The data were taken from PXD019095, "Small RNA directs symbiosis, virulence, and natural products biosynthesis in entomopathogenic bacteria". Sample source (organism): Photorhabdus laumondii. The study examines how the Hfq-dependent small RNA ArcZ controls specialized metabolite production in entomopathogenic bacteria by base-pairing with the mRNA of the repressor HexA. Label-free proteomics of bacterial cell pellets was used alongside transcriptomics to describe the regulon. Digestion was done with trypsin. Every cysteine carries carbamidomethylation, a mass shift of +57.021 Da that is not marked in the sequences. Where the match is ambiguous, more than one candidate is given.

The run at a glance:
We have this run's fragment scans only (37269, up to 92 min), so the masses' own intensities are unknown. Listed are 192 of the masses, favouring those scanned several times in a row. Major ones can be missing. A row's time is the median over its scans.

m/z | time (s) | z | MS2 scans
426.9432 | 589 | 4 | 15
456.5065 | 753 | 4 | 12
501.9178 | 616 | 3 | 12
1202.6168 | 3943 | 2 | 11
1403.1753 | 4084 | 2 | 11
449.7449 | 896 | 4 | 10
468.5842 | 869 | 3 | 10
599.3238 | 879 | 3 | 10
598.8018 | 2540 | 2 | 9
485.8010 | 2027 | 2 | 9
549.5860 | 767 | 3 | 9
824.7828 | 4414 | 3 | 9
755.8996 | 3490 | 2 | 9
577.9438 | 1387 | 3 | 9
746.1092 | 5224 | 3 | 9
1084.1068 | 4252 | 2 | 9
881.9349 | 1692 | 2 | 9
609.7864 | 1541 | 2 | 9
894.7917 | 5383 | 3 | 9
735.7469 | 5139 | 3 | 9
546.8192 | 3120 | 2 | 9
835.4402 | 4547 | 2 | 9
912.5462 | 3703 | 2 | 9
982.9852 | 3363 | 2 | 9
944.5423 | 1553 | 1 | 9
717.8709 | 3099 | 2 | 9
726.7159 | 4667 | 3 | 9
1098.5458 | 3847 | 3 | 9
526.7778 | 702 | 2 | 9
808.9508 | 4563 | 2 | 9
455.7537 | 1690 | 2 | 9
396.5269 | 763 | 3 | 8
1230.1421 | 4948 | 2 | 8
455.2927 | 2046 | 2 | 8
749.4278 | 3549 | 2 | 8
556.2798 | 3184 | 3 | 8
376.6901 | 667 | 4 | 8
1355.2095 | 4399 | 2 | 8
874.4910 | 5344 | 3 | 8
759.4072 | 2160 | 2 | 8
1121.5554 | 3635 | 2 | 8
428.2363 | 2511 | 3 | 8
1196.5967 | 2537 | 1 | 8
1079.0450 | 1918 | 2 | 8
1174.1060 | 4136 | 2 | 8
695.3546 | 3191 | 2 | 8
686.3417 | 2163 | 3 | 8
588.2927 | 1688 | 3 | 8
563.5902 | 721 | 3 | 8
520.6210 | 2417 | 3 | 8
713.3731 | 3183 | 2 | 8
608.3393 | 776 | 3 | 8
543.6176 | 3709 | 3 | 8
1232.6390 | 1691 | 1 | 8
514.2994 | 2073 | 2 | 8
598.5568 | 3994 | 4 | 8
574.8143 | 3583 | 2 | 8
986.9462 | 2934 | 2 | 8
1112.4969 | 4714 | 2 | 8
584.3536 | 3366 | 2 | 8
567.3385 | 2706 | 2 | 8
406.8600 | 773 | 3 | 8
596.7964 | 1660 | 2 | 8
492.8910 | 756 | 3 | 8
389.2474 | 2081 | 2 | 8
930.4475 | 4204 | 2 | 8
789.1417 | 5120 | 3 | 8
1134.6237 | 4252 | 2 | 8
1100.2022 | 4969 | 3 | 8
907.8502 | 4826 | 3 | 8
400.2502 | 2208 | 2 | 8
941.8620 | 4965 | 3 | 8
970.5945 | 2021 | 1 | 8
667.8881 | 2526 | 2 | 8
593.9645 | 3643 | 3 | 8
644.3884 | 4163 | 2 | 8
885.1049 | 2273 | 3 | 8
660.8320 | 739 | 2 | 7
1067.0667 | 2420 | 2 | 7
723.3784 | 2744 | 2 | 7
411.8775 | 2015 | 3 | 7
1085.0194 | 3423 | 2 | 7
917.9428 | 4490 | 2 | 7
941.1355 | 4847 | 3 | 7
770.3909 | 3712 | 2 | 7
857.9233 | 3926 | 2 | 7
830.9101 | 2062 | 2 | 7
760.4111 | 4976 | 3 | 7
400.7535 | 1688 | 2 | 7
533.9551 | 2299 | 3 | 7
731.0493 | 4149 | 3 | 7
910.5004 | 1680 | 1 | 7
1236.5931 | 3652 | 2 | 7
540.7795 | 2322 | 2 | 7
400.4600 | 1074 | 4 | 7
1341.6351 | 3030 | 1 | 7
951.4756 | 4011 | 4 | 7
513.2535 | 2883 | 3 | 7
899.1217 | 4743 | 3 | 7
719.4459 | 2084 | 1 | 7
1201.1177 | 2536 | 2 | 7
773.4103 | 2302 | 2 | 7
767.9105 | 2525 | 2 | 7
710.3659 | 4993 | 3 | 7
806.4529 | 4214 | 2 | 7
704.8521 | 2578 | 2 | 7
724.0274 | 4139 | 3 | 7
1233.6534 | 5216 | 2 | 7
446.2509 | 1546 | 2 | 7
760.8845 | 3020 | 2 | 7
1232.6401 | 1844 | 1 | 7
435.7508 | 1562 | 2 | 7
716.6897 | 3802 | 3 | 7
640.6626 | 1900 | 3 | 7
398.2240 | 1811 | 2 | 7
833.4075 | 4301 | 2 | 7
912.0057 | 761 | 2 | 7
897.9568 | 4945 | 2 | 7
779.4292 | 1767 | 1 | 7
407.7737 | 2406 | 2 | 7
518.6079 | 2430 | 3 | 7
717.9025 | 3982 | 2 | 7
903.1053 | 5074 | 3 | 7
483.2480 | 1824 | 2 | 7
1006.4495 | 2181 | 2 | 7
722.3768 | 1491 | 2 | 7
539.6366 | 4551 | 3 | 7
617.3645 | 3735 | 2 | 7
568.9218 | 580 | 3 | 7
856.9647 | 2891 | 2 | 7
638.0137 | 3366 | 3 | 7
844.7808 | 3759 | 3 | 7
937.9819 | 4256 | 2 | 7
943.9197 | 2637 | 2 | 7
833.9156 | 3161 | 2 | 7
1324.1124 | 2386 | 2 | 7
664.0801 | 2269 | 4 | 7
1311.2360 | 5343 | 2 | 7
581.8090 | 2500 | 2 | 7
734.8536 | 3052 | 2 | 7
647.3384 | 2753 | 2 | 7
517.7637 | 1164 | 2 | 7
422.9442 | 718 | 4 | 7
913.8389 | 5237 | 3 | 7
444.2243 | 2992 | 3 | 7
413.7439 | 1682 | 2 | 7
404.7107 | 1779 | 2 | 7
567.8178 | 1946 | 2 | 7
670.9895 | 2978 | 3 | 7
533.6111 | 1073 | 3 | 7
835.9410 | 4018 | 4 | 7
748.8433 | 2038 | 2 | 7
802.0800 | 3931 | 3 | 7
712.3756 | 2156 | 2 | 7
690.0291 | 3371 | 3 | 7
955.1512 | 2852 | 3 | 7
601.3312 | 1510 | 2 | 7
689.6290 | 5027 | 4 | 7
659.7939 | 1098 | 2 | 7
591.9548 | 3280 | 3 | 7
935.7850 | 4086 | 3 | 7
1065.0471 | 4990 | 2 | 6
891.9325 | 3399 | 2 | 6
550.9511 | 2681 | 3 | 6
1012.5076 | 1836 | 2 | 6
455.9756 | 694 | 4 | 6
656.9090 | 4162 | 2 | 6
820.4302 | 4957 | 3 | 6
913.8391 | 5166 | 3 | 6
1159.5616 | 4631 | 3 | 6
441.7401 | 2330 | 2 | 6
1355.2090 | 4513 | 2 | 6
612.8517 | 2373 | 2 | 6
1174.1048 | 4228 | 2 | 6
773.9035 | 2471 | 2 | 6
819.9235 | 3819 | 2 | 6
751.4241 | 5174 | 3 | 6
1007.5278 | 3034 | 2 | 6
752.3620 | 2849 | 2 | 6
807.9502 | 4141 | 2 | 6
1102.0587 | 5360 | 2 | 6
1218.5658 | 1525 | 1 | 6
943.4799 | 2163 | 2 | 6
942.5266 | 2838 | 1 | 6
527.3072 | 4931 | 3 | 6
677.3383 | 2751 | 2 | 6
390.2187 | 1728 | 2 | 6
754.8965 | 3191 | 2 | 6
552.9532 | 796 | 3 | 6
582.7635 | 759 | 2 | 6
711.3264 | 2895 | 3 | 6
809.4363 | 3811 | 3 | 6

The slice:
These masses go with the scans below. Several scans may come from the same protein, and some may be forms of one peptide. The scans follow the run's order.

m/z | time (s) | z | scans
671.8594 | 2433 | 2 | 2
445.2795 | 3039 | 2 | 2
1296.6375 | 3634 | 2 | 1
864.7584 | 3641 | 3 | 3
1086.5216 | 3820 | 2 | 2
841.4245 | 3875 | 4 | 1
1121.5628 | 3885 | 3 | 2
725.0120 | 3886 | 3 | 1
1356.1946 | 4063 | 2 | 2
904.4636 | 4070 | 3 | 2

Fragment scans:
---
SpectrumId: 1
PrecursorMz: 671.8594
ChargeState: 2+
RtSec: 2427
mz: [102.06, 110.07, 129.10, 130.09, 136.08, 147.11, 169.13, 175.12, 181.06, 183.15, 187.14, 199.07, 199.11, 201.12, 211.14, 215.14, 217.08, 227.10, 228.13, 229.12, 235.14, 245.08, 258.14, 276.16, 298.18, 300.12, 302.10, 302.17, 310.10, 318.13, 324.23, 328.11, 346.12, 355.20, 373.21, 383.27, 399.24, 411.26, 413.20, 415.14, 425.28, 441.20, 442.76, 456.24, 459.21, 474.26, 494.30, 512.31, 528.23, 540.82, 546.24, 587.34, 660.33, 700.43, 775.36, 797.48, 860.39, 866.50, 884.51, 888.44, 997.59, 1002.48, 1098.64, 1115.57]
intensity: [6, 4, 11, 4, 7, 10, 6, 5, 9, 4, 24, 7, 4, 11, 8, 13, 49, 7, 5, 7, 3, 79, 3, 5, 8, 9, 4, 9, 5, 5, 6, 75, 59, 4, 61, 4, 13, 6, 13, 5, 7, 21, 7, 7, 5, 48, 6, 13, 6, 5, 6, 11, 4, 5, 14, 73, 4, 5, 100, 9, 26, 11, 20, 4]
Peak assignments:
147.11 → y(1)
276.16 → y(2)
373.21 → y(3)
474.26 → y(4)
587.34 → y(5)
700.43 → y(6)
797.48 → y(7)
399.24 → y(7)^2
884.51 → y(8)
442.76 → y(8)^2
997.59 → y(9)
1098.64 → y(10)
245.08 → b(2)
346.12 → b(3)
459.21 → b(4)
546.24 → b(5)
129.10 → y(1)-18
130.09 → y(1)-17
258.14 → y(2)-18
355.20 → y(3)-18
456.24 → y(4)-18
866.50 → y(8)-18
540.82 → y(10)-18^2
328.11 → b(3)-18
441.20 → b(4)-18
528.23 → b(5)-18
217.08 → a(2)
318.13 → a(3)
183.15 → internal PL-28
187.14 → internal TI-28
199.11 → internal TP
201.12 → internal IS
211.14 → internal PL
215.14 → internal TI
227.10 → internal PE
298.18 → internal ISP
302.17 → internal TIS
324.23 → internal PLI
411.26 → internal ISPL
425.28 → internal PLIT
102.06 → E immonium
Peptide: DETISPLITPEK
Probability: 99%
Lower-ranked matches: -
From: Aconitate hydratase B (acnB, A0A6L9JHQ3)
Likely interfering peptide: LDINLDEEVQR, charge 2, m/z 672.34; its peaks: y(1) 175.12, b(2) 229.12, y(5) 660.33, y(6) 775.36, y(7) 888.44, y(8) 1002.48, y(9) 1115.57

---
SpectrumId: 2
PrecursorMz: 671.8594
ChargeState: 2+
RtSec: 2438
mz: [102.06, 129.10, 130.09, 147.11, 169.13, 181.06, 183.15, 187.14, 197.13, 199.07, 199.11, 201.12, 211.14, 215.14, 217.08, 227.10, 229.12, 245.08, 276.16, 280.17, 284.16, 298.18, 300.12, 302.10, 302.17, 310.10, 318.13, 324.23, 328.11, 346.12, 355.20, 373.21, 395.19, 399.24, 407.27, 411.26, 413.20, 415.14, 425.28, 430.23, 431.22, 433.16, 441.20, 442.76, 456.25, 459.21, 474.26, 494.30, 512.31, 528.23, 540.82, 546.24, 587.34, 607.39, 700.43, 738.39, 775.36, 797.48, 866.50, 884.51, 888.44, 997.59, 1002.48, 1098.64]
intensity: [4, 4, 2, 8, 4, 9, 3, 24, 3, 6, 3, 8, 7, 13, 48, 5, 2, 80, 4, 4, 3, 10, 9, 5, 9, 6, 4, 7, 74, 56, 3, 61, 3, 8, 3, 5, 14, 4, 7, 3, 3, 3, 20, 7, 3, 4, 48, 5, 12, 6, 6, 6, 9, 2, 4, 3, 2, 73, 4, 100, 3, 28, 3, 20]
The same precursor as scan 1 and at about the same time. The peaks in common include that scan's y(5), y(6), y(7), y(7)^2, y(8), y(8)^2, y(9) and y(10).
Peak assignments:
147.11 → y(1)
276.16 → y(2)
373.21 → y(3)
474.26 → y(4)
587.34 → y(5)
700.43 → y(6)
797.48 → y(7)
399.24 → y(7)^2
884.51 → y(8)
442.76 → y(8)^2
997.59 → y(9)
1098.64 → y(10)
245.08 → b(2)
346.12 → b(3)
459.21 → b(4)
546.24 → b(5)
129.10 → y(1)-18
130.09 → y(1)-17
355.20 → y(3)-18
456.25 → y(4)-18
866.50 → y(8)-18
540.82 → y(10)-18^2
328.11 → b(3)-18
441.20 → b(4)-18
528.23 → b(5)-18
217.08 → a(2)
318.13 → a(3)
431.22 → a(4)
183.15 → internal PL-28
187.14 → internal TI-28
197.13 → internal TI-18
199.11 → internal TP
201.12 → internal IS
211.14 → internal PL
215.14 → internal TI
227.10 → internal PE
280.17 → internal ISP-18
284.16 → internal TIS-18
298.18 → internal ISP
302.17 → internal TIS
324.23 → internal PLI
411.26 → internal ISPL
425.28 → internal PLIT
102.06 → E immonium
Peptide: DETISPLITPEK
Probability: 99%
Lower-ranked matches: -
From: Aconitate hydratase B (acnB, A0A6L9JHQ3)

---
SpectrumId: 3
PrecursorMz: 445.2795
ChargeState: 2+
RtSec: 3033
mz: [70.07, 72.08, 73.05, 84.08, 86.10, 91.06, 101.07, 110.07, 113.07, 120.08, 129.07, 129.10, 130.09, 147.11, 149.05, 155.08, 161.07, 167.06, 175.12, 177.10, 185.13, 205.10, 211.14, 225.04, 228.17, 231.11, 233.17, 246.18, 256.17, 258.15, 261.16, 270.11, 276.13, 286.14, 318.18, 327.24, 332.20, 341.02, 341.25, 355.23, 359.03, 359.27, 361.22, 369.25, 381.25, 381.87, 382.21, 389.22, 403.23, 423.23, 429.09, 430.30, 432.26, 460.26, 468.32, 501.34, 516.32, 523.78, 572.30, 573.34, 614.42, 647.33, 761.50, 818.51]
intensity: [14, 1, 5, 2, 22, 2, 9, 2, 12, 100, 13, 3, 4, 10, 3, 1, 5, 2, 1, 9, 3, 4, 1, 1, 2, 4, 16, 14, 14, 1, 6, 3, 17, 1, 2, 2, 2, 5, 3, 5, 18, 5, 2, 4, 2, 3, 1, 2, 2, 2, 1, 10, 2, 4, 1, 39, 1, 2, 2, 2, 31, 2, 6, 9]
Peak assignments:
147.11 → y(1)
246.18 → y(2)
359.27 → y(3)
430.30 → y(4)
501.34 → y(5)
614.42 → y(6)
381.25 → y(7)^2
818.51 → y(8)
129.07 → b(2)
276.13 → b(3)
389.22 → b(4)
460.26 → b(5)
129.10 → y(1)-18
130.09 → y(1)-17
228.17 → y(2)-18
341.25 → y(3)-18
101.07 → a(2)
361.22 → a(4)
432.26 → a(5)
177.10 → internal GF-28
185.13 → internal LA
205.10 → internal GF
233.17 → internal FL-28
256.17 → internal LAA
261.16 → internal FL
318.18 → internal GFL
332.20 → internal FLA
355.23 → internal AAIV
369.25 → internal LAAI
403.23 → internal FLAA
72.08 → V immonium
84.08 → K-17 immonium
86.10 → L/I immonium
120.08 → F immonium
Peptide: AGFLAAIVK
Probability: 99%
Lower-ranked matches: -
From: Aconitate hydratase B (acnB, A0A6L9JHQ3)

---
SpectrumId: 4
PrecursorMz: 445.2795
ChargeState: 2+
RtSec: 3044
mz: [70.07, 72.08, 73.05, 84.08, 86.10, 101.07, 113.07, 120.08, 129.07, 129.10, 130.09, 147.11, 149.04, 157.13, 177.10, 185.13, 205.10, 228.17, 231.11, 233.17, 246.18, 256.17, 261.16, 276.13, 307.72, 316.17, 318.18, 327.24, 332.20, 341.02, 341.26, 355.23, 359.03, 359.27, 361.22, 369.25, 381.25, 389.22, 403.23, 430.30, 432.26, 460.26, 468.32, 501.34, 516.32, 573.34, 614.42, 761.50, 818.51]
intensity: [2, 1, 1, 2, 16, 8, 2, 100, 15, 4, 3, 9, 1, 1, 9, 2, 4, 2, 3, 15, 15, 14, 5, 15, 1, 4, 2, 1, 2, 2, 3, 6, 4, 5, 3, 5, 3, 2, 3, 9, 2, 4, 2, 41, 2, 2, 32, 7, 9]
Same precursor as scan 3 and at about the same time. Recurring here: scan 3's y(1), y(2), y(3), y(4), y(5), y(6), y(7)^2 and y(8).
Peak assignments:
147.11 → y(1)
246.18 → y(2)
359.27 → y(3)
430.30 → y(4)
501.34 → y(5)
614.42 → y(6)
307.72 → y(6)^2
761.50 → y(7)
381.25 → y(7)^2
818.51 → y(8)
129.07 → b(2)
276.13 → b(3)
389.22 → b(4)
460.26 → b(5)
129.10 → y(1)-18
130.09 → y(1)-17
228.17 → y(2)-18
341.26 → y(3)-18
101.07 → a(2)
361.22 → a(4)
432.26 → a(5)
157.13 → internal LA-28
177.10 → internal GF-28
185.13 → internal LA
205.10 → internal GF
233.17 → internal FL-28
256.17 → internal LAA
261.16 → internal FL
318.18 → internal GFL
332.20 → internal FLA
355.23 → internal AAIV
369.25 → internal LAAI
403.23 → internal FLAA
72.08 → V immonium
84.08 → K-17 immonium
86.10 → L/I immonium
120.08 → F immonium
Peptide: AGFLAAIVK
Probability: 99%
Lower-ranked matches: -
From: Aconitate hydratase B (acnB, A0A6L9JHQ3)

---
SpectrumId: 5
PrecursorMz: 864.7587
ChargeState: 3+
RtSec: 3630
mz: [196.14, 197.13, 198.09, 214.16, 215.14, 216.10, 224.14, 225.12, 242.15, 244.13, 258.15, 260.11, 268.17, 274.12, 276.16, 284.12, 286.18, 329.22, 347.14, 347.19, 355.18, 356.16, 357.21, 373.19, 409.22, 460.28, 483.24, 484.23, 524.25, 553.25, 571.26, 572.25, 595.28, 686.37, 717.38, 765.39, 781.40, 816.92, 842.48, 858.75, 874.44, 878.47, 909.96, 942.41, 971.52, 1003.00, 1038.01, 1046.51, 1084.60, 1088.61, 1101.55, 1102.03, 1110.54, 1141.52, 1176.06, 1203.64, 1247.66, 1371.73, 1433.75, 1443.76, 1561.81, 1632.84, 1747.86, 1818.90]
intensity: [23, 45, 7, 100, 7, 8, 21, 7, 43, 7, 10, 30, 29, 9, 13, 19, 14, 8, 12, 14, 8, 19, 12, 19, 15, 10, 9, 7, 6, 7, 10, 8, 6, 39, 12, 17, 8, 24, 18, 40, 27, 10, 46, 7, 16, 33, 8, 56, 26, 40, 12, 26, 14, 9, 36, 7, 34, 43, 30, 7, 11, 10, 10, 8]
Peak assignments:
276.16 → y(2)
347.19 → y(3)
460.28 → y(4)
686.37 → y(6)
842.48 → y(7)
971.52 → y(8)
1084.60 → y(9)
1247.66 → y(10)
1433.75 → y(11)
717.38 → y(11)^2
1561.81 → y(12)
781.40 → y(12)^2
1632.84 → y(13)
816.92 → y(13)^2
1747.86 → y(14)
874.44 → y(14)^2
1818.90 → y(15)
909.96 → y(15)^2
1003.00 → y(16)^2
1046.51 → y(17)^2
1110.54 → y(18)^2
1176.06 → y(19)^2
242.15 → b(2)
373.19 → b(3)
258.15 → y(2)-18
1038.01 → y(17)-17^2
1102.03 → y(18)-17^2
224.14 → b(2)-18
225.12 → b(2)-17
355.18 → b(3)-18
356.16 → b(3)-17
483.24 → b(4)-18
484.23 → b(4)-17
571.26 → b(5)-17
942.41 → b(8)-18
1141.52 → b(10)-18
214.16 → a(2)
858.75 → precursor-18^3
198.09 → internal QS-18
216.10 → internal QS
260.11 → internal MQ
274.12 → internal SW
347.14 → internal MQS
Peptide: QIMQSWADAQWYLERPELAEK
Probability: 99%
Lower-ranked matches: -
From: Aconitate hydratase B (acnB, A0A6L9JHQ3)
Likely interfering peptide: ITAAPADPILGLADSFR, charge 2, m/z 864.47; its peaks: b(2) 215.14, b(3) 286.18, b(4) 357.21, y(3) 409.22, y(4) 524.25, y(5) 595.28, y(7) 765.39, y(8) 878.47, y(10) 1088.61, y(11) 1203.64, y(13) 1371.73

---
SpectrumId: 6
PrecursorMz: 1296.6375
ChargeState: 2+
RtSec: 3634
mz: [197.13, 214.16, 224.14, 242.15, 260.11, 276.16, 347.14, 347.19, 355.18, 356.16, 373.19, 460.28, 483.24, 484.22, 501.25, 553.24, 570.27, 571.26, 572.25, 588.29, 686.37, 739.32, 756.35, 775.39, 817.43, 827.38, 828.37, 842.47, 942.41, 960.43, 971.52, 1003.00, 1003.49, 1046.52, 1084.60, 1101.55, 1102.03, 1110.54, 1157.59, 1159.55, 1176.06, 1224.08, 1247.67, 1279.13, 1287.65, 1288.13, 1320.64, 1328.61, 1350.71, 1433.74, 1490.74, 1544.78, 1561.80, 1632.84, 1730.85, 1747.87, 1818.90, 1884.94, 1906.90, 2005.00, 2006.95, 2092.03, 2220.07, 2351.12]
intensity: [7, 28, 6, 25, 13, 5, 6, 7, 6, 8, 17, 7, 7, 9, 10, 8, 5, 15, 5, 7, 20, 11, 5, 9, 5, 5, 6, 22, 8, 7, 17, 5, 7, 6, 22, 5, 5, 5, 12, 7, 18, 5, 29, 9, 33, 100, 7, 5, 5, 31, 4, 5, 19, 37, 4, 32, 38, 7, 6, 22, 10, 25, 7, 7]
Same neutral mass as scan 5, in a different charge state and at about the same time. The peaks in common include scan 5's y(12), y(13), y(14), y(15), y(16)^2, y(17)^2, y(18)^2 and y(19)^2.
Peak assignments:
276.16 → y(2)
347.19 → y(3)
460.28 → y(4)
686.37 → y(6)
842.47 → y(7)
971.52 → y(8)
1084.60 → y(9)
1247.67 → y(10)
1433.74 → y(11)
1561.80 → y(12)
1632.84 → y(13)
1747.87 → y(14)
1818.90 → y(15)
2005.00 → y(16)
1003.00 → y(16)^2
2092.03 → y(17)
1046.52 → y(17)^2
2220.07 → y(18)
1110.54 → y(18)^2
2351.12 → y(19)
1176.06 → y(19)^2
242.15 → b(2)
373.19 → b(3)
501.25 → b(4)
960.43 → b(8)
1906.90 → b(15)
1544.78 → y(12)-17
1730.85 → y(14)-17
1102.03 → y(18)-17^2
1224.08 → y(20)-17^2
224.14 → b(2)-18
355.18 → b(3)-18
356.16 → b(3)-17
483.24 → b(4)-18
484.22 → b(4)-17
570.27 → b(5)-18
571.26 → b(5)-17
756.35 → b(6)-18
827.38 → b(7)-18
828.37 → b(7)-17
942.41 → b(8)-18
214.16 → a(2)
1288.13 → precursor-17^2
260.11 → internal MQ
347.14 → internal MQS
1003.49 → y(16)^2+i
Peptide: QIMQSWADAQWYLERPELAEK
Probability: 99%
Lower-ranked matches: -
From: Aconitate hydratase B (acnB, A0A6L9JHQ3)

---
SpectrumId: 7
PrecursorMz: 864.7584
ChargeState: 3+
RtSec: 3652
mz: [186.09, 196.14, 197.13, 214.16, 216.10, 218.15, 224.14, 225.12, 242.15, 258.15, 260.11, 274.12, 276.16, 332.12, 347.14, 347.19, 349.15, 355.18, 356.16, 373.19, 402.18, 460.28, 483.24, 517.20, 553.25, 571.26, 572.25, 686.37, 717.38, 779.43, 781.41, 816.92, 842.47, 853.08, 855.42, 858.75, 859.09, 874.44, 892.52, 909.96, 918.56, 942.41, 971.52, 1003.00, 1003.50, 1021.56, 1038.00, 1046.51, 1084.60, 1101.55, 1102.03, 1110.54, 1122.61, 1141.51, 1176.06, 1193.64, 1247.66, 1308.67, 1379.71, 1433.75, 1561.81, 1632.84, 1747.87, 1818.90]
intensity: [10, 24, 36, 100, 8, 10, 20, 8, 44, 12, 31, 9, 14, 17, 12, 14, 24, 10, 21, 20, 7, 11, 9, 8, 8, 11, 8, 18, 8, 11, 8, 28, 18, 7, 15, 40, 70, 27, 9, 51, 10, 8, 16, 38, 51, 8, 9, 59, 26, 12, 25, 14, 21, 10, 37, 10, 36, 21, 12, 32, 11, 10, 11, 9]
The same precursor as scan 5 and at about the same time. Shared peaks include that scan's y(14), y(14)^2, y(15), y(15)^2, y(16)^2, y(17)^2, y(18)^2 and y(19)^2.
Peak assignments:
276.16 → y(2)
347.19 → y(3)
460.28 → y(4)
686.37 → y(6)
842.47 → y(7)
971.52 → y(8)
1084.60 → y(9)
1247.66 → y(10)
1433.75 → y(11)
717.38 → y(11)^2
1561.81 → y(12)
781.41 → y(12)^2
1632.84 → y(13)
816.92 → y(13)^2
1747.87 → y(14)
874.44 → y(14)^2
1818.90 → y(15)
909.96 → y(15)^2
1003.00 → y(16)^2
1046.51 → y(17)^2
1110.54 → y(18)^2
1176.06 → y(19)^2
242.15 → b(2)
373.19 → b(3)
258.15 → y(2)-18
1038.00 → y(17)-17^2
1102.03 → y(18)-17^2
224.14 → b(2)-18
225.12 → b(2)-17
355.18 → b(3)-18
356.16 → b(3)-17
483.24 → b(4)-18
571.26 → b(5)-17
942.41 → b(8)-18
1141.51 → b(10)-18
214.16 → a(2)
858.75 → precursor-18^3
859.09 → precursor-17^3
216.10 → internal QS
260.11 → internal MQ
274.12 → internal SW
347.14 → internal MQS
402.18 → internal QSW
1003.50 → y(16)^2+i
Peptide: QIMQSWADAQWYLERPELAEK
Probability: 99%
Lower-ranked matches: -
From: Aconitate hydratase B (acnB, A0A6L9JHQ3)

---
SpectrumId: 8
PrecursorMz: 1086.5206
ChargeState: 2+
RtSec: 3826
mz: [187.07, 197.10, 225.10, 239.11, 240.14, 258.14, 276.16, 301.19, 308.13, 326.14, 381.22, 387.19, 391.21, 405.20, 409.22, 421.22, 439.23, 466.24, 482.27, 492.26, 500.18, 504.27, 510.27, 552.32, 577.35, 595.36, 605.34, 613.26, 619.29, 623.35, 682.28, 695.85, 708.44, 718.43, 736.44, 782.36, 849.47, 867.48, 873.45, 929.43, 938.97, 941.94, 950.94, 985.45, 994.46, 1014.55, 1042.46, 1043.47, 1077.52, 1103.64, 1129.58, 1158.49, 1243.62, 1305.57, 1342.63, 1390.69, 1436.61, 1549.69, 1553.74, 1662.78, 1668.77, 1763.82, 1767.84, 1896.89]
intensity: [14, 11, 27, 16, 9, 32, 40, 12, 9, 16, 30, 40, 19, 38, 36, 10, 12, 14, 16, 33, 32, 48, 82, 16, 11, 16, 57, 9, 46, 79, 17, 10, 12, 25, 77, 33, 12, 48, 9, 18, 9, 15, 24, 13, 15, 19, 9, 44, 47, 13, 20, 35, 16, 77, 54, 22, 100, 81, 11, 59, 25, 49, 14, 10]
Peak assignments:
276.16 → y(2)
405.20 → y(3)
504.27 → y(4)
619.29 → y(5)
782.36 → y(6)
929.43 → y(7)
1043.47 → y(8)
1158.49 → y(9)
1305.57 → y(10)
1436.61 → y(11)
1549.69 → y(12)
1662.78 → y(13)
1763.82 → y(14)
950.94 → y(15)^2
994.46 → y(16)^2
409.22 → b(4)
510.27 → b(5)
623.35 → b(6)
736.44 → b(7)
867.48 → b(8)
1014.55 → b(9)
1129.58 → b(10)
1243.62 → b(11)
1390.69 → b(12)
695.85 → b(12)^2
1553.74 → b(13)
1668.77 → b(14)
1767.84 → b(15)
1896.89 → b(16)
258.14 → y(2)-18
387.19 → y(3)-18
941.94 → y(15)-18^2
985.45 → y(16)-18^2
391.21 → b(4)-18
492.26 → b(5)-18
605.34 → b(6)-18
718.43 → b(7)-18
849.47 → b(8)-18
381.22 → a(4)
482.27 → a(5)
595.36 → a(6)
708.44 → a(7)
1077.52 → precursor-18^2
197.10 → internal SH-28
225.10 → internal SH
239.11 → internal HT
308.13 → internal SHT-18
326.14 → internal SHT
439.23 → internal LSHT
Peptide: ALSHTLLMFDNFYDVEEK
Probability: 99%
Lower-ranked matches: -
From: Aconitate hydratase B (acnB, A0A6L9JHQ3)

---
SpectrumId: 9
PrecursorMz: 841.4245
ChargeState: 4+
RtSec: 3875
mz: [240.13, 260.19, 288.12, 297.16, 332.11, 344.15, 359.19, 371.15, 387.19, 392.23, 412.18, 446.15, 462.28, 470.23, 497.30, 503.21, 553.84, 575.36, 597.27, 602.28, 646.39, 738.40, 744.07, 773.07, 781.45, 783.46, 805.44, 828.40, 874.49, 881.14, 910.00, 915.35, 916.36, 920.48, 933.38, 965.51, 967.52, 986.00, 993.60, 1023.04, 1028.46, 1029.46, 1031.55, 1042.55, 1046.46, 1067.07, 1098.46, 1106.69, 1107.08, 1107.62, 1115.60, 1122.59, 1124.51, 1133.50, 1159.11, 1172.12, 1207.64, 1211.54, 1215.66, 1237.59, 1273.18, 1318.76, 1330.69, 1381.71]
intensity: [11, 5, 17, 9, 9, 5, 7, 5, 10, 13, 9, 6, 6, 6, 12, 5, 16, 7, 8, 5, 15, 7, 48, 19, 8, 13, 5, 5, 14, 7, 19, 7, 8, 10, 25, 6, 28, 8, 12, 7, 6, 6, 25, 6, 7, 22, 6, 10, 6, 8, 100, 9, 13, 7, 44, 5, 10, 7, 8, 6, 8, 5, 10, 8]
Peak assignments:
462.28 → y(4)
575.36 → y(5)
646.39 → y(6)
783.46 → y(7)
392.23 → y(7)^2
993.60 → y(9)
497.30 → y(9)^2
1106.69 → y(10)
553.84 → y(10)^2
1318.76 → y(12)
781.45 → y(14)^2
874.49 → y(15)^2
910.00 → y(16)^2
967.52 → y(17)^2
1031.55 → y(18)^2
1067.07 → y(19)^2
1115.60 → y(20)^2
744.07 → y(20)^3
1159.11 → y(21)^2
773.07 → y(21)^3
1215.66 → y(22)^2
1273.18 → y(23)^2
1330.69 → y(24)^2
387.19 → b(4)
602.28 → b(6)
933.38 → b(9)
1046.46 → b(10)
1133.50 → b(11)
1023.04 → y(18)-17^2
1107.08 → y(20)-17^2
470.23 → b(5)-18
916.36 → b(9)-17
1028.46 → b(10)-18
359.19 → a(4)
288.12 → internal TGE
297.16 → internal PAQ
332.11 → internal TDD
344.15 → internal DDL
412.18 → internal PAQD
446.15 → internal NTDD
1029.46 → b(10)-18+i
Peptide: VTGETNTDDLSPAQDAWSRPDIPLHALAMLK
Probability: 99%
Lower-ranked matches: -
From: Aconitate hydratase B (acnB, A0A6L9JHQ3)

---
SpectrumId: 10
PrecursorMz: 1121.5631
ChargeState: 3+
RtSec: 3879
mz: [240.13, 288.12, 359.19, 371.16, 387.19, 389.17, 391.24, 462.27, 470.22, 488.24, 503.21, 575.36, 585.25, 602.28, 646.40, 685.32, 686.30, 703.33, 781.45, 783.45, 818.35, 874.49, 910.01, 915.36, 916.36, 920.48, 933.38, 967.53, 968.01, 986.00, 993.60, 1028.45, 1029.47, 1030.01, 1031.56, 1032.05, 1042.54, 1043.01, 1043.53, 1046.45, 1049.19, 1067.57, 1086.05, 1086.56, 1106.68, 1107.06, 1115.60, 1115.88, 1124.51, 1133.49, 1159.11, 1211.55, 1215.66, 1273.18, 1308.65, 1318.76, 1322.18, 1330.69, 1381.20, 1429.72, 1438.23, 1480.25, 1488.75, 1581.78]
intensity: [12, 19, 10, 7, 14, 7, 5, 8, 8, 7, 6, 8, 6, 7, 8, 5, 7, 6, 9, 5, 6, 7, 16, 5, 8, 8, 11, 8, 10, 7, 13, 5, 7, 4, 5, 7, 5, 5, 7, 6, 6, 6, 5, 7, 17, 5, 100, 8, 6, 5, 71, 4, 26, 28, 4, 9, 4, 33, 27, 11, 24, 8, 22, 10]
Same neutral mass as scan 9, at another charge and at about the same time. Shared peaks include that scan's y(16)^2, y(17)^2, y(18)^2, y(20)^2, y(21)^2, y(22)^2, y(23)^2 and y(24)^2.
Peak assignments:
391.24 → y(3)
462.27 → y(4)
575.36 → y(5)
646.40 → y(6)
783.45 → y(7)
993.60 → y(9)
1106.68 → y(10)
1318.76 → y(12)
781.45 → y(14)^2
874.49 → y(15)^2
910.01 → y(16)^2
967.53 → y(17)^2
1031.56 → y(18)^2
1115.60 → y(20)^2
1159.11 → y(21)^2
1215.66 → y(22)^2
1273.18 → y(23)^2
1330.69 → y(24)^2
1381.20 → y(25)^2
1438.23 → y(26)^2
1488.75 → y(27)^2
1581.78 → y(29)^2
387.19 → b(4)
488.24 → b(5)
602.28 → b(6)
703.33 → b(7)
818.35 → b(8)
933.38 → b(9)
1133.49 → b(11)
1322.18 → y(24)-17^2
1429.72 → y(26)-17^2
1480.25 → y(27)-17^2
240.13 → b(3)-18
470.22 → b(5)-18
585.25 → b(6)-17
685.32 → b(7)-18
686.30 → b(7)-17
915.36 → b(9)-18
916.36 → b(9)-17
1028.45 → b(10)-18
359.19 → a(4)
1115.88 → precursor-17^3
288.12 → internal TGE
389.17 → internal TGET
1032.05 → y(18)^2+i
Peptide: VTGETNTDDLSPAQDAWSRPDIPLHALAMLK
Probability: 99%
Lower-ranked matches: -
From: Aconitate hydratase B (acnB, A0A6L9JHQ3)

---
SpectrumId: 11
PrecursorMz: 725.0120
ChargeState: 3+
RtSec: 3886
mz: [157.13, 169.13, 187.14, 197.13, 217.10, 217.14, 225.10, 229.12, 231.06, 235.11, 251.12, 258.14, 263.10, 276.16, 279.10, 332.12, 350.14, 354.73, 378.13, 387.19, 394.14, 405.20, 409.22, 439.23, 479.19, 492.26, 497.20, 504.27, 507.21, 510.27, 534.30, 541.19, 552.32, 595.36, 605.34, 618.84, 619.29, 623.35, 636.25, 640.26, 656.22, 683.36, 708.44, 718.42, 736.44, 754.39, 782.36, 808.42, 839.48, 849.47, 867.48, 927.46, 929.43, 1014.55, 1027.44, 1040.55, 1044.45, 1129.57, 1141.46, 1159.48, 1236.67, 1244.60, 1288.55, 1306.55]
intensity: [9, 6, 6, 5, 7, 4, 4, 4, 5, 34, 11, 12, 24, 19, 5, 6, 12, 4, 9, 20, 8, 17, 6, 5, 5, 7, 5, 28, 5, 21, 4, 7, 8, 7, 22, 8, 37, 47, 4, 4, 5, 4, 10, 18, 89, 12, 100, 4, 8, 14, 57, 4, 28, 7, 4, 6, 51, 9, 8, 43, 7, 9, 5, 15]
Relative to scan 8, the neutral mass is about 0.99 Da heavier. Shared peaks include scan 8's b(9), b(10), y(2), y(3), y(4), y(5), y(6) and y(7). Shifted by that mass: scan 8's b(11) to 1244.60, y(8) to 1044.45, y(9) to 1159.48, y(10) to 1306.55.
Peak assignments:
276.16 → y(2)
405.20 → y(3)
504.27 → y(4)
619.29 → y(5)
782.36 → y(6)
929.43 → y(7)
1044.45 → y(8)
1159.48 → y(9)
1306.55 → y(10)
409.22 → b(4)
510.27 → b(5)
623.35 → b(6)
736.44 → b(7)
867.48 → b(8)
1014.55 → b(9)
1129.57 → b(10)
1244.60 → b(11)
258.14 → y(2)-18
387.19 → y(3)-18
1027.44 → y(8)-17
1141.46 → y(9)-18
1288.55 → y(10)-18
492.26 → b(5)-18
605.34 → b(6)-18
718.42 → b(7)-18
849.47 → b(8)-18
157.13 → a(2)
595.36 → a(6)
708.44 → a(7)
839.48 → a(8)
225.10 → internal SH
229.12 → internal VE
231.06 → internal DN(+0.98)
235.11 → internal FD-28
263.10 → internal FD
279.10 → internal YD
378.13 → internal FDN(+0.98)
394.14 → internal MFD
439.23 → internal LSHT
507.21 → internal YDVE
541.19 → internal DN(+0.98)FY
Peptide: ALSHTLLMFDN(+0.98)FYDVEEK
Probability: 99%
Lower-ranked matches: -
From: Aconitate hydratase B (acnB, A0A6L9JHQ3)

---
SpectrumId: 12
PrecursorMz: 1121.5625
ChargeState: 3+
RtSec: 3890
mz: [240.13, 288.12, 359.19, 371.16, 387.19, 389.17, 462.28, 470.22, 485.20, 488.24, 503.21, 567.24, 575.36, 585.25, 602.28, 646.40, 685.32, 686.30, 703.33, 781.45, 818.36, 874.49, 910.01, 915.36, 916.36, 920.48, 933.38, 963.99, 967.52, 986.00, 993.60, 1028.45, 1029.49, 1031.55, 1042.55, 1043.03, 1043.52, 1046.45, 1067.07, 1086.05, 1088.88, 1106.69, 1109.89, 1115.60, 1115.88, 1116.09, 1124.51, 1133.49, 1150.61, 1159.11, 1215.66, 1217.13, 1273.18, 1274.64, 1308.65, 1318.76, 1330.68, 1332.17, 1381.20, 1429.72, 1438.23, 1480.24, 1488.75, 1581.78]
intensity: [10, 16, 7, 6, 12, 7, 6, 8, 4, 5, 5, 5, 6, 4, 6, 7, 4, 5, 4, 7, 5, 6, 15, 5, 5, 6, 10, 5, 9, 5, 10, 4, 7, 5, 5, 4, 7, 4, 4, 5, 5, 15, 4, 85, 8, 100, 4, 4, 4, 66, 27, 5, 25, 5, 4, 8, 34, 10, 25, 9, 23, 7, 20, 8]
The same precursor as scan 10 and at about the same time. Recurring here: that scan's y(21)^2, y(22)^2, y(23)^2, y(24)^2, y(25)^2, y(26)^2, y(27)^2 and y(29)^2.
Peak assignments:
462.28 → y(4)
575.36 → y(5)
646.40 → y(6)
993.60 → y(9)
1106.69 → y(10)
1318.76 → y(12)
781.45 → y(14)^2
874.49 → y(15)^2
910.01 → y(16)^2
967.52 → y(17)^2
1031.55 → y(18)^2
1067.07 → y(19)^2
1115.60 → y(20)^2
1159.11 → y(21)^2
1215.66 → y(22)^2
1273.18 → y(23)^2
1330.68 → y(24)^2
1381.20 → y(25)^2
1438.23 → y(26)^2
1488.75 → y(27)^2
1581.78 → y(29)^2
387.19 → b(4)
488.24 → b(5)
602.28 → b(6)
703.33 → b(7)
818.36 → b(8)
933.38 → b(9)
1133.49 → b(11)
1150.61 → y(21)-17^2
1429.72 → y(26)-17^2
1480.24 → y(27)-17^2
240.13 → b(3)-18
470.22 → b(5)-18
585.25 → b(6)-17
685.32 → b(7)-18
686.30 → b(7)-17
916.36 → b(9)-17
1028.45 → b(10)-18
359.19 → a(4)
1115.88 → precursor-17^3
288.12 → internal TGE
389.17 → internal TGET
1116.09 → y(20)^2+i
Peptide: VTGETNTDDLSPAQDAWSRPDIPLHALAMLK
Probability: 99%
Lower-ranked matches: -
From: Aconitate hydratase B (acnB, A0A6L9JHQ3)

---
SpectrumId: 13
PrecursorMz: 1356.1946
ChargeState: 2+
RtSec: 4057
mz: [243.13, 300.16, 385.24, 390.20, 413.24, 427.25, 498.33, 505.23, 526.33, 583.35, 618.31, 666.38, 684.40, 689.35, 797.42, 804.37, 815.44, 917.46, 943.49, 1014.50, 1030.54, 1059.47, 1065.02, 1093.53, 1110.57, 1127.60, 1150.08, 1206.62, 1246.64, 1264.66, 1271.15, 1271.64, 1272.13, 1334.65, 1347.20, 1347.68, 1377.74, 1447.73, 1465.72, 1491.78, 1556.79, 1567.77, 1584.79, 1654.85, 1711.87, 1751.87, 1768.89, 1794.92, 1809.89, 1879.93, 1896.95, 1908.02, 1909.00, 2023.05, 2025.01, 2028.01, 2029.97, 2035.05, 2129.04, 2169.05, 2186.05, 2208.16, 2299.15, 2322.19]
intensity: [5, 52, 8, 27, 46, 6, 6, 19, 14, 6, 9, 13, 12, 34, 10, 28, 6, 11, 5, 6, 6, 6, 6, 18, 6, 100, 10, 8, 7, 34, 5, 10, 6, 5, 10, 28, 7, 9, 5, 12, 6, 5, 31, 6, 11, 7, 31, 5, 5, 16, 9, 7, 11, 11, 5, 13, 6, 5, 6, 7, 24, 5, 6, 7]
Peak assignments:
390.20 → y(3)
505.23 → y(4)
618.31 → y(5)
689.35 → y(6)
804.37 → y(7)
917.46 → y(8)
1030.54 → y(9)
1127.60 → y(10)
1264.66 → y(11)
1377.74 → y(12)
1491.78 → y(13)
1654.85 → y(14)
1711.87 → y(15)
1768.89 → y(16)
1896.95 → y(17)
2028.01 → y(18)
1014.50 → y(18)^2
2129.04 → y(19)
1065.02 → y(19)^2
2186.05 → y(20)
1093.53 → y(20)^2
2299.15 → y(21)
1150.08 → y(21)^2
1206.62 → y(22)^2
1271.15 → y(23)^2
300.16 → b(3)
413.24 → b(4)
526.33 → b(5)
583.35 → b(6)
684.40 → b(7)
815.44 → b(8)
943.49 → b(9)
1334.65 → b(13)
1447.73 → b(14)
1584.79 → b(15)
1794.92 → b(17)
1908.02 → b(18)
2023.05 → b(19)
2322.19 → b(22)
1110.57 → y(10)-17
1246.64 → y(11)-18
1751.87 → y(16)-17
1879.93 → y(17)-17
2169.05 → y(20)-17
666.38 → b(7)-18
797.42 → b(8)-18
1567.77 → b(15)-17
385.24 → a(4)
498.33 → a(5)
1556.79 → a(15)
1347.20 → precursor-18^2
1347.68 → precursor-17^2
243.13 → internal EL
1271.64 → y(23)^2+i
1272.13 → y(23)^2+2i
1909.00 → b(18)+i
Peptide: AVELLGTMQGGYNIHPLIDALDNEK
Probability: 99%
Lower-ranked matches: -
From: Aconitate hydratase B (acnB, A0A6L9JHQ3)

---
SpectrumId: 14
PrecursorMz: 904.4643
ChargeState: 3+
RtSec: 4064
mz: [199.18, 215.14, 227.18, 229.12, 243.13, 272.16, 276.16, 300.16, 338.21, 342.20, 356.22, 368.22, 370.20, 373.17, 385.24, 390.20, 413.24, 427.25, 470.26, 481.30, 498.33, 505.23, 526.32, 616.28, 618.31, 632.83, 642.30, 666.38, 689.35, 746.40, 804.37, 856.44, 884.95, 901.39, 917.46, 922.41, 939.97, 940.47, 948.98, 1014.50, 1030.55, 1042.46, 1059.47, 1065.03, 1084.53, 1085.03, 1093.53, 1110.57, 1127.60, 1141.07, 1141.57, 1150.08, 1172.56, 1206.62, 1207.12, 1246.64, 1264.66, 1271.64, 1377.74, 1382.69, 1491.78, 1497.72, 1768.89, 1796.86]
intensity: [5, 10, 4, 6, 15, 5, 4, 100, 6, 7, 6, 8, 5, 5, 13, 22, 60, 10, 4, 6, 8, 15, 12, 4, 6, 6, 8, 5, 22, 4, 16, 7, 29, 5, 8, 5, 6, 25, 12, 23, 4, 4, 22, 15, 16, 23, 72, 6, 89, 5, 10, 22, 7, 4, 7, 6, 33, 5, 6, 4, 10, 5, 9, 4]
Same neutral mass as scan 13, at another charge and at about the same time. Recurring here: that scan's y(12), y(13), y(16), y(18)^2, y(19)^2, y(20)^2, y(21)^2 and y(22)^2.
Peak assignments:
276.16 → y(2)
390.20 → y(3)
505.23 → y(4)
618.31 → y(5)
689.35 → y(6)
804.37 → y(7)
917.46 → y(8)
1030.55 → y(9)
1127.60 → y(10)
1264.66 → y(11)
632.83 → y(11)^2
1377.74 → y(12)
1491.78 → y(13)
746.40 → y(13)^2
856.44 → y(15)^2
1768.89 → y(16)
884.95 → y(16)^2
948.98 → y(17)^2
1014.50 → y(18)^2
1065.03 → y(19)^2
1093.53 → y(20)^2
1150.08 → y(21)^2
1206.62 → y(22)^2
300.16 → b(3)
413.24 → b(4)
526.32 → b(5)
373.17 → y(3)-17
1110.57 → y(10)-17
1246.64 → y(11)-18
939.97 → y(17)-18^2
940.47 → y(17)-17^2
1084.53 → y(20)-18^2
1085.03 → y(20)-17^2
1141.07 → y(21)-18^2
1141.57 → y(21)-17^2
666.38 → b(7)-18
272.16 → a(3)
385.24 → a(4)
498.33 → a(5)
199.18 → internal LL-28
215.14 → internal EL-28
227.18 → internal LL
229.12 → internal VE
243.13 → internal EL
338.21 → internal ELL-18
342.20 → internal VEL
356.22 → internal ELL
1207.12 → y(22)^2+i
Peptide: AVELLGTMQGGYNIHPLIDALDNEK
Probability: 99%
Lower-ranked matches: -
From: Aconitate hydratase B (acnB, A0A6L9JHQ3)

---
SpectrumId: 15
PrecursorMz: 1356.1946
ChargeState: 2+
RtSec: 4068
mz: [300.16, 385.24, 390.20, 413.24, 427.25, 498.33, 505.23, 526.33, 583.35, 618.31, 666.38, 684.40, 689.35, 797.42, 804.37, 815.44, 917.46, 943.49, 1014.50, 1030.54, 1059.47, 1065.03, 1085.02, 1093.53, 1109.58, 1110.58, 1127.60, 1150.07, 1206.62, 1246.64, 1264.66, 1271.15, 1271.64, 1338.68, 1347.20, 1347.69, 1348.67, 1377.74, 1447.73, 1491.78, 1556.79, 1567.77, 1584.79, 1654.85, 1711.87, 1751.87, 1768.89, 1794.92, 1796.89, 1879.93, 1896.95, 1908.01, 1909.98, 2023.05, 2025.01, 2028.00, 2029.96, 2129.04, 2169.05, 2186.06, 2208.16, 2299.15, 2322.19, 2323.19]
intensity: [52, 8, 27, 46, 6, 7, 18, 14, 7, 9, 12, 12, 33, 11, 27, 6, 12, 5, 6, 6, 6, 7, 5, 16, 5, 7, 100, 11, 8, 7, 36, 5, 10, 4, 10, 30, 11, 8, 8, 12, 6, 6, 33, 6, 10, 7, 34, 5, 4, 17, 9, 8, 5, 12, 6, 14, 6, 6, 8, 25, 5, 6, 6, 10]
The same precursor as scan 13 and at about the same time. Shared peaks include scan 13's y(19), y(19)^2, y(20), y(20)^2, y(21), y(21)^2, y(22)^2 and y(23)^2.
Peak assignments:
390.20 → y(3)
505.23 → y(4)
618.31 → y(5)
689.35 → y(6)
804.37 → y(7)
917.46 → y(8)
1030.54 → y(9)
1127.60 → y(10)
1264.66 → y(11)
1377.74 → y(12)
1491.78 → y(13)
1654.85 → y(14)
1711.87 → y(15)
1768.89 → y(16)
1896.95 → y(17)
2028.00 → y(18)
1014.50 → y(18)^2
2129.04 → y(19)
1065.03 → y(19)^2
2186.06 → y(20)
1093.53 → y(20)^2
2299.15 → y(21)
1150.07 → y(21)^2
1206.62 → y(22)^2
1271.15 → y(23)^2
300.16 → b(3)
413.24 → b(4)
526.33 → b(5)
583.35 → b(6)
684.40 → b(7)
815.44 → b(8)
943.49 → b(9)
1447.73 → b(14)
1584.79 → b(15)
1794.92 → b(17)
1908.01 → b(18)
2023.05 → b(19)
2322.19 → b(22)
1109.58 → y(10)-18
1110.58 → y(10)-17
1246.64 → y(11)-18
1751.87 → y(16)-17
1879.93 → y(17)-17
2169.05 → y(20)-17
1085.02 → y(20)-17^2
666.38 → b(7)-18
797.42 → b(8)-18
1567.77 → b(15)-17
385.24 → a(4)
498.33 → a(5)
1556.79 → a(15)
1347.20 → precursor-18^2
1347.69 → precursor-17^2
1271.64 → y(23)^2+i
2323.19 → b(22)+i
Peptide: AVELLGTMQGGYNIHPLIDALDNEK
Probability: 99%
Lower-ranked matches: -
From: Aconitate hydratase B (acnB, A0A6L9JHQ3)

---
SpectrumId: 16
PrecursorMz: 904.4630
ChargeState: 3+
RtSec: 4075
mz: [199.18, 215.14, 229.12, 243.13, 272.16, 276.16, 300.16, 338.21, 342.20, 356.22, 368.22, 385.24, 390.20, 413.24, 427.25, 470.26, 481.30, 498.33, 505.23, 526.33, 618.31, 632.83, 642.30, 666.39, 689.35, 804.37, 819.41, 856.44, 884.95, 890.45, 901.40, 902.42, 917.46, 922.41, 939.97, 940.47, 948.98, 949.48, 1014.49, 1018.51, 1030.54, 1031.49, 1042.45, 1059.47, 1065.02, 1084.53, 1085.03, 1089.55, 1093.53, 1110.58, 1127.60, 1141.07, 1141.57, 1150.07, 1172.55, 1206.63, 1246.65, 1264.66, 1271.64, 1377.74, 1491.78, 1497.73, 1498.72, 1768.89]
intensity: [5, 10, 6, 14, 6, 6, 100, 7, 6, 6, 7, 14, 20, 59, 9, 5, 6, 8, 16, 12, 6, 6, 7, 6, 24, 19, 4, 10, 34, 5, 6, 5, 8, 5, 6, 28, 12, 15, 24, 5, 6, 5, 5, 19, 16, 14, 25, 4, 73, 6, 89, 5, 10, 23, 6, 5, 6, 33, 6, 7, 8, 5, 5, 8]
The same precursor as scan 14 and at about the same time. Shared peaks include scan 14's y(16), y(16)^2, y(17)^2, y(18)^2, y(19)^2, y(20)^2, y(21)^2 and y(22)^2.
Peak assignments:
276.16 → y(2)
390.20 → y(3)
505.23 → y(4)
618.31 → y(5)
689.35 → y(6)
804.37 → y(7)
917.46 → y(8)
1030.54 → y(9)
1127.60 → y(10)
1264.66 → y(11)
632.83 → y(11)^2
1377.74 → y(12)
1491.78 → y(13)
856.44 → y(15)^2
1768.89 → y(16)
884.95 → y(16)^2
948.98 → y(17)^2
1014.49 → y(18)^2
1065.02 → y(19)^2
1093.53 → y(20)^2
1150.07 → y(21)^2
1206.63 → y(22)^2
300.16 → b(3)
413.24 → b(4)
526.33 → b(5)
1110.58 → y(10)-17
1246.65 → y(11)-18
819.41 → y(14)-17^2
939.97 → y(17)-18^2
940.47 → y(17)-17^2
1084.53 → y(20)-18^2
1085.03 → y(20)-17^2
1141.07 → y(21)-18^2
1141.57 → y(21)-17^2
666.39 → b(7)-18
272.16 → a(3)
385.24 → a(4)
498.33 → a(5)
215.14 → internal EL-28
229.12 → internal VE
243.13 → internal EL
338.21 → internal ELL-18
342.20 → internal VEL
356.22 → internal ELL
949.48 → y(17)^2+i
Peptide: AVELLGTMQGGYNIHPLIDALDNEK
Probability: 99%
Lower-ranked matches: -
From: Aconitate hydratase B (acnB, A0A6L9JHQ3)

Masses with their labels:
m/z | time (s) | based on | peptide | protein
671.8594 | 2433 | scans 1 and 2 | DETISPLITPEK | acnB
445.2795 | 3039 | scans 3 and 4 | AGFLAAIVK | acnB
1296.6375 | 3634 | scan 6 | QIMQSWADAQWYLERPELAEK | acnB
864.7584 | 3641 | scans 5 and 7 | QIMQSWADAQWYLERPELAEK | acnB
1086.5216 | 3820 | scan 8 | ALSHTLLMFDNFYDVEEK | acnB
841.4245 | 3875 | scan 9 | VTGETNTDDLSPAQDAWSRPDIPLHALAMLK | acnB
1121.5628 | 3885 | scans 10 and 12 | VTGETNTDDLSPAQDAWSRPDIPLHALAMLK | acnB
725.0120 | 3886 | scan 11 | ALSHTLLMFDN(+0.98)FYDVEEK | acnB
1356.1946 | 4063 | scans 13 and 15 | AVELLGTMQGGYNIHPLIDALDNEK | acnB
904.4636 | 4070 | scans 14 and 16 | AVELLGTMQGGYNIHPLIDALDNEK | acnB

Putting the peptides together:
- Scans 1, 2, 3, 4, 5, 6, 7, 8, 9, 10, 11, 12, 13, 14, 15 and 16: 6 peptides of Aconitate hydratase B (acnB, A0A6L9JHQ3). These scans cover residues 65-110, 118-135, 145-165 and 173-203 of its 865 residues.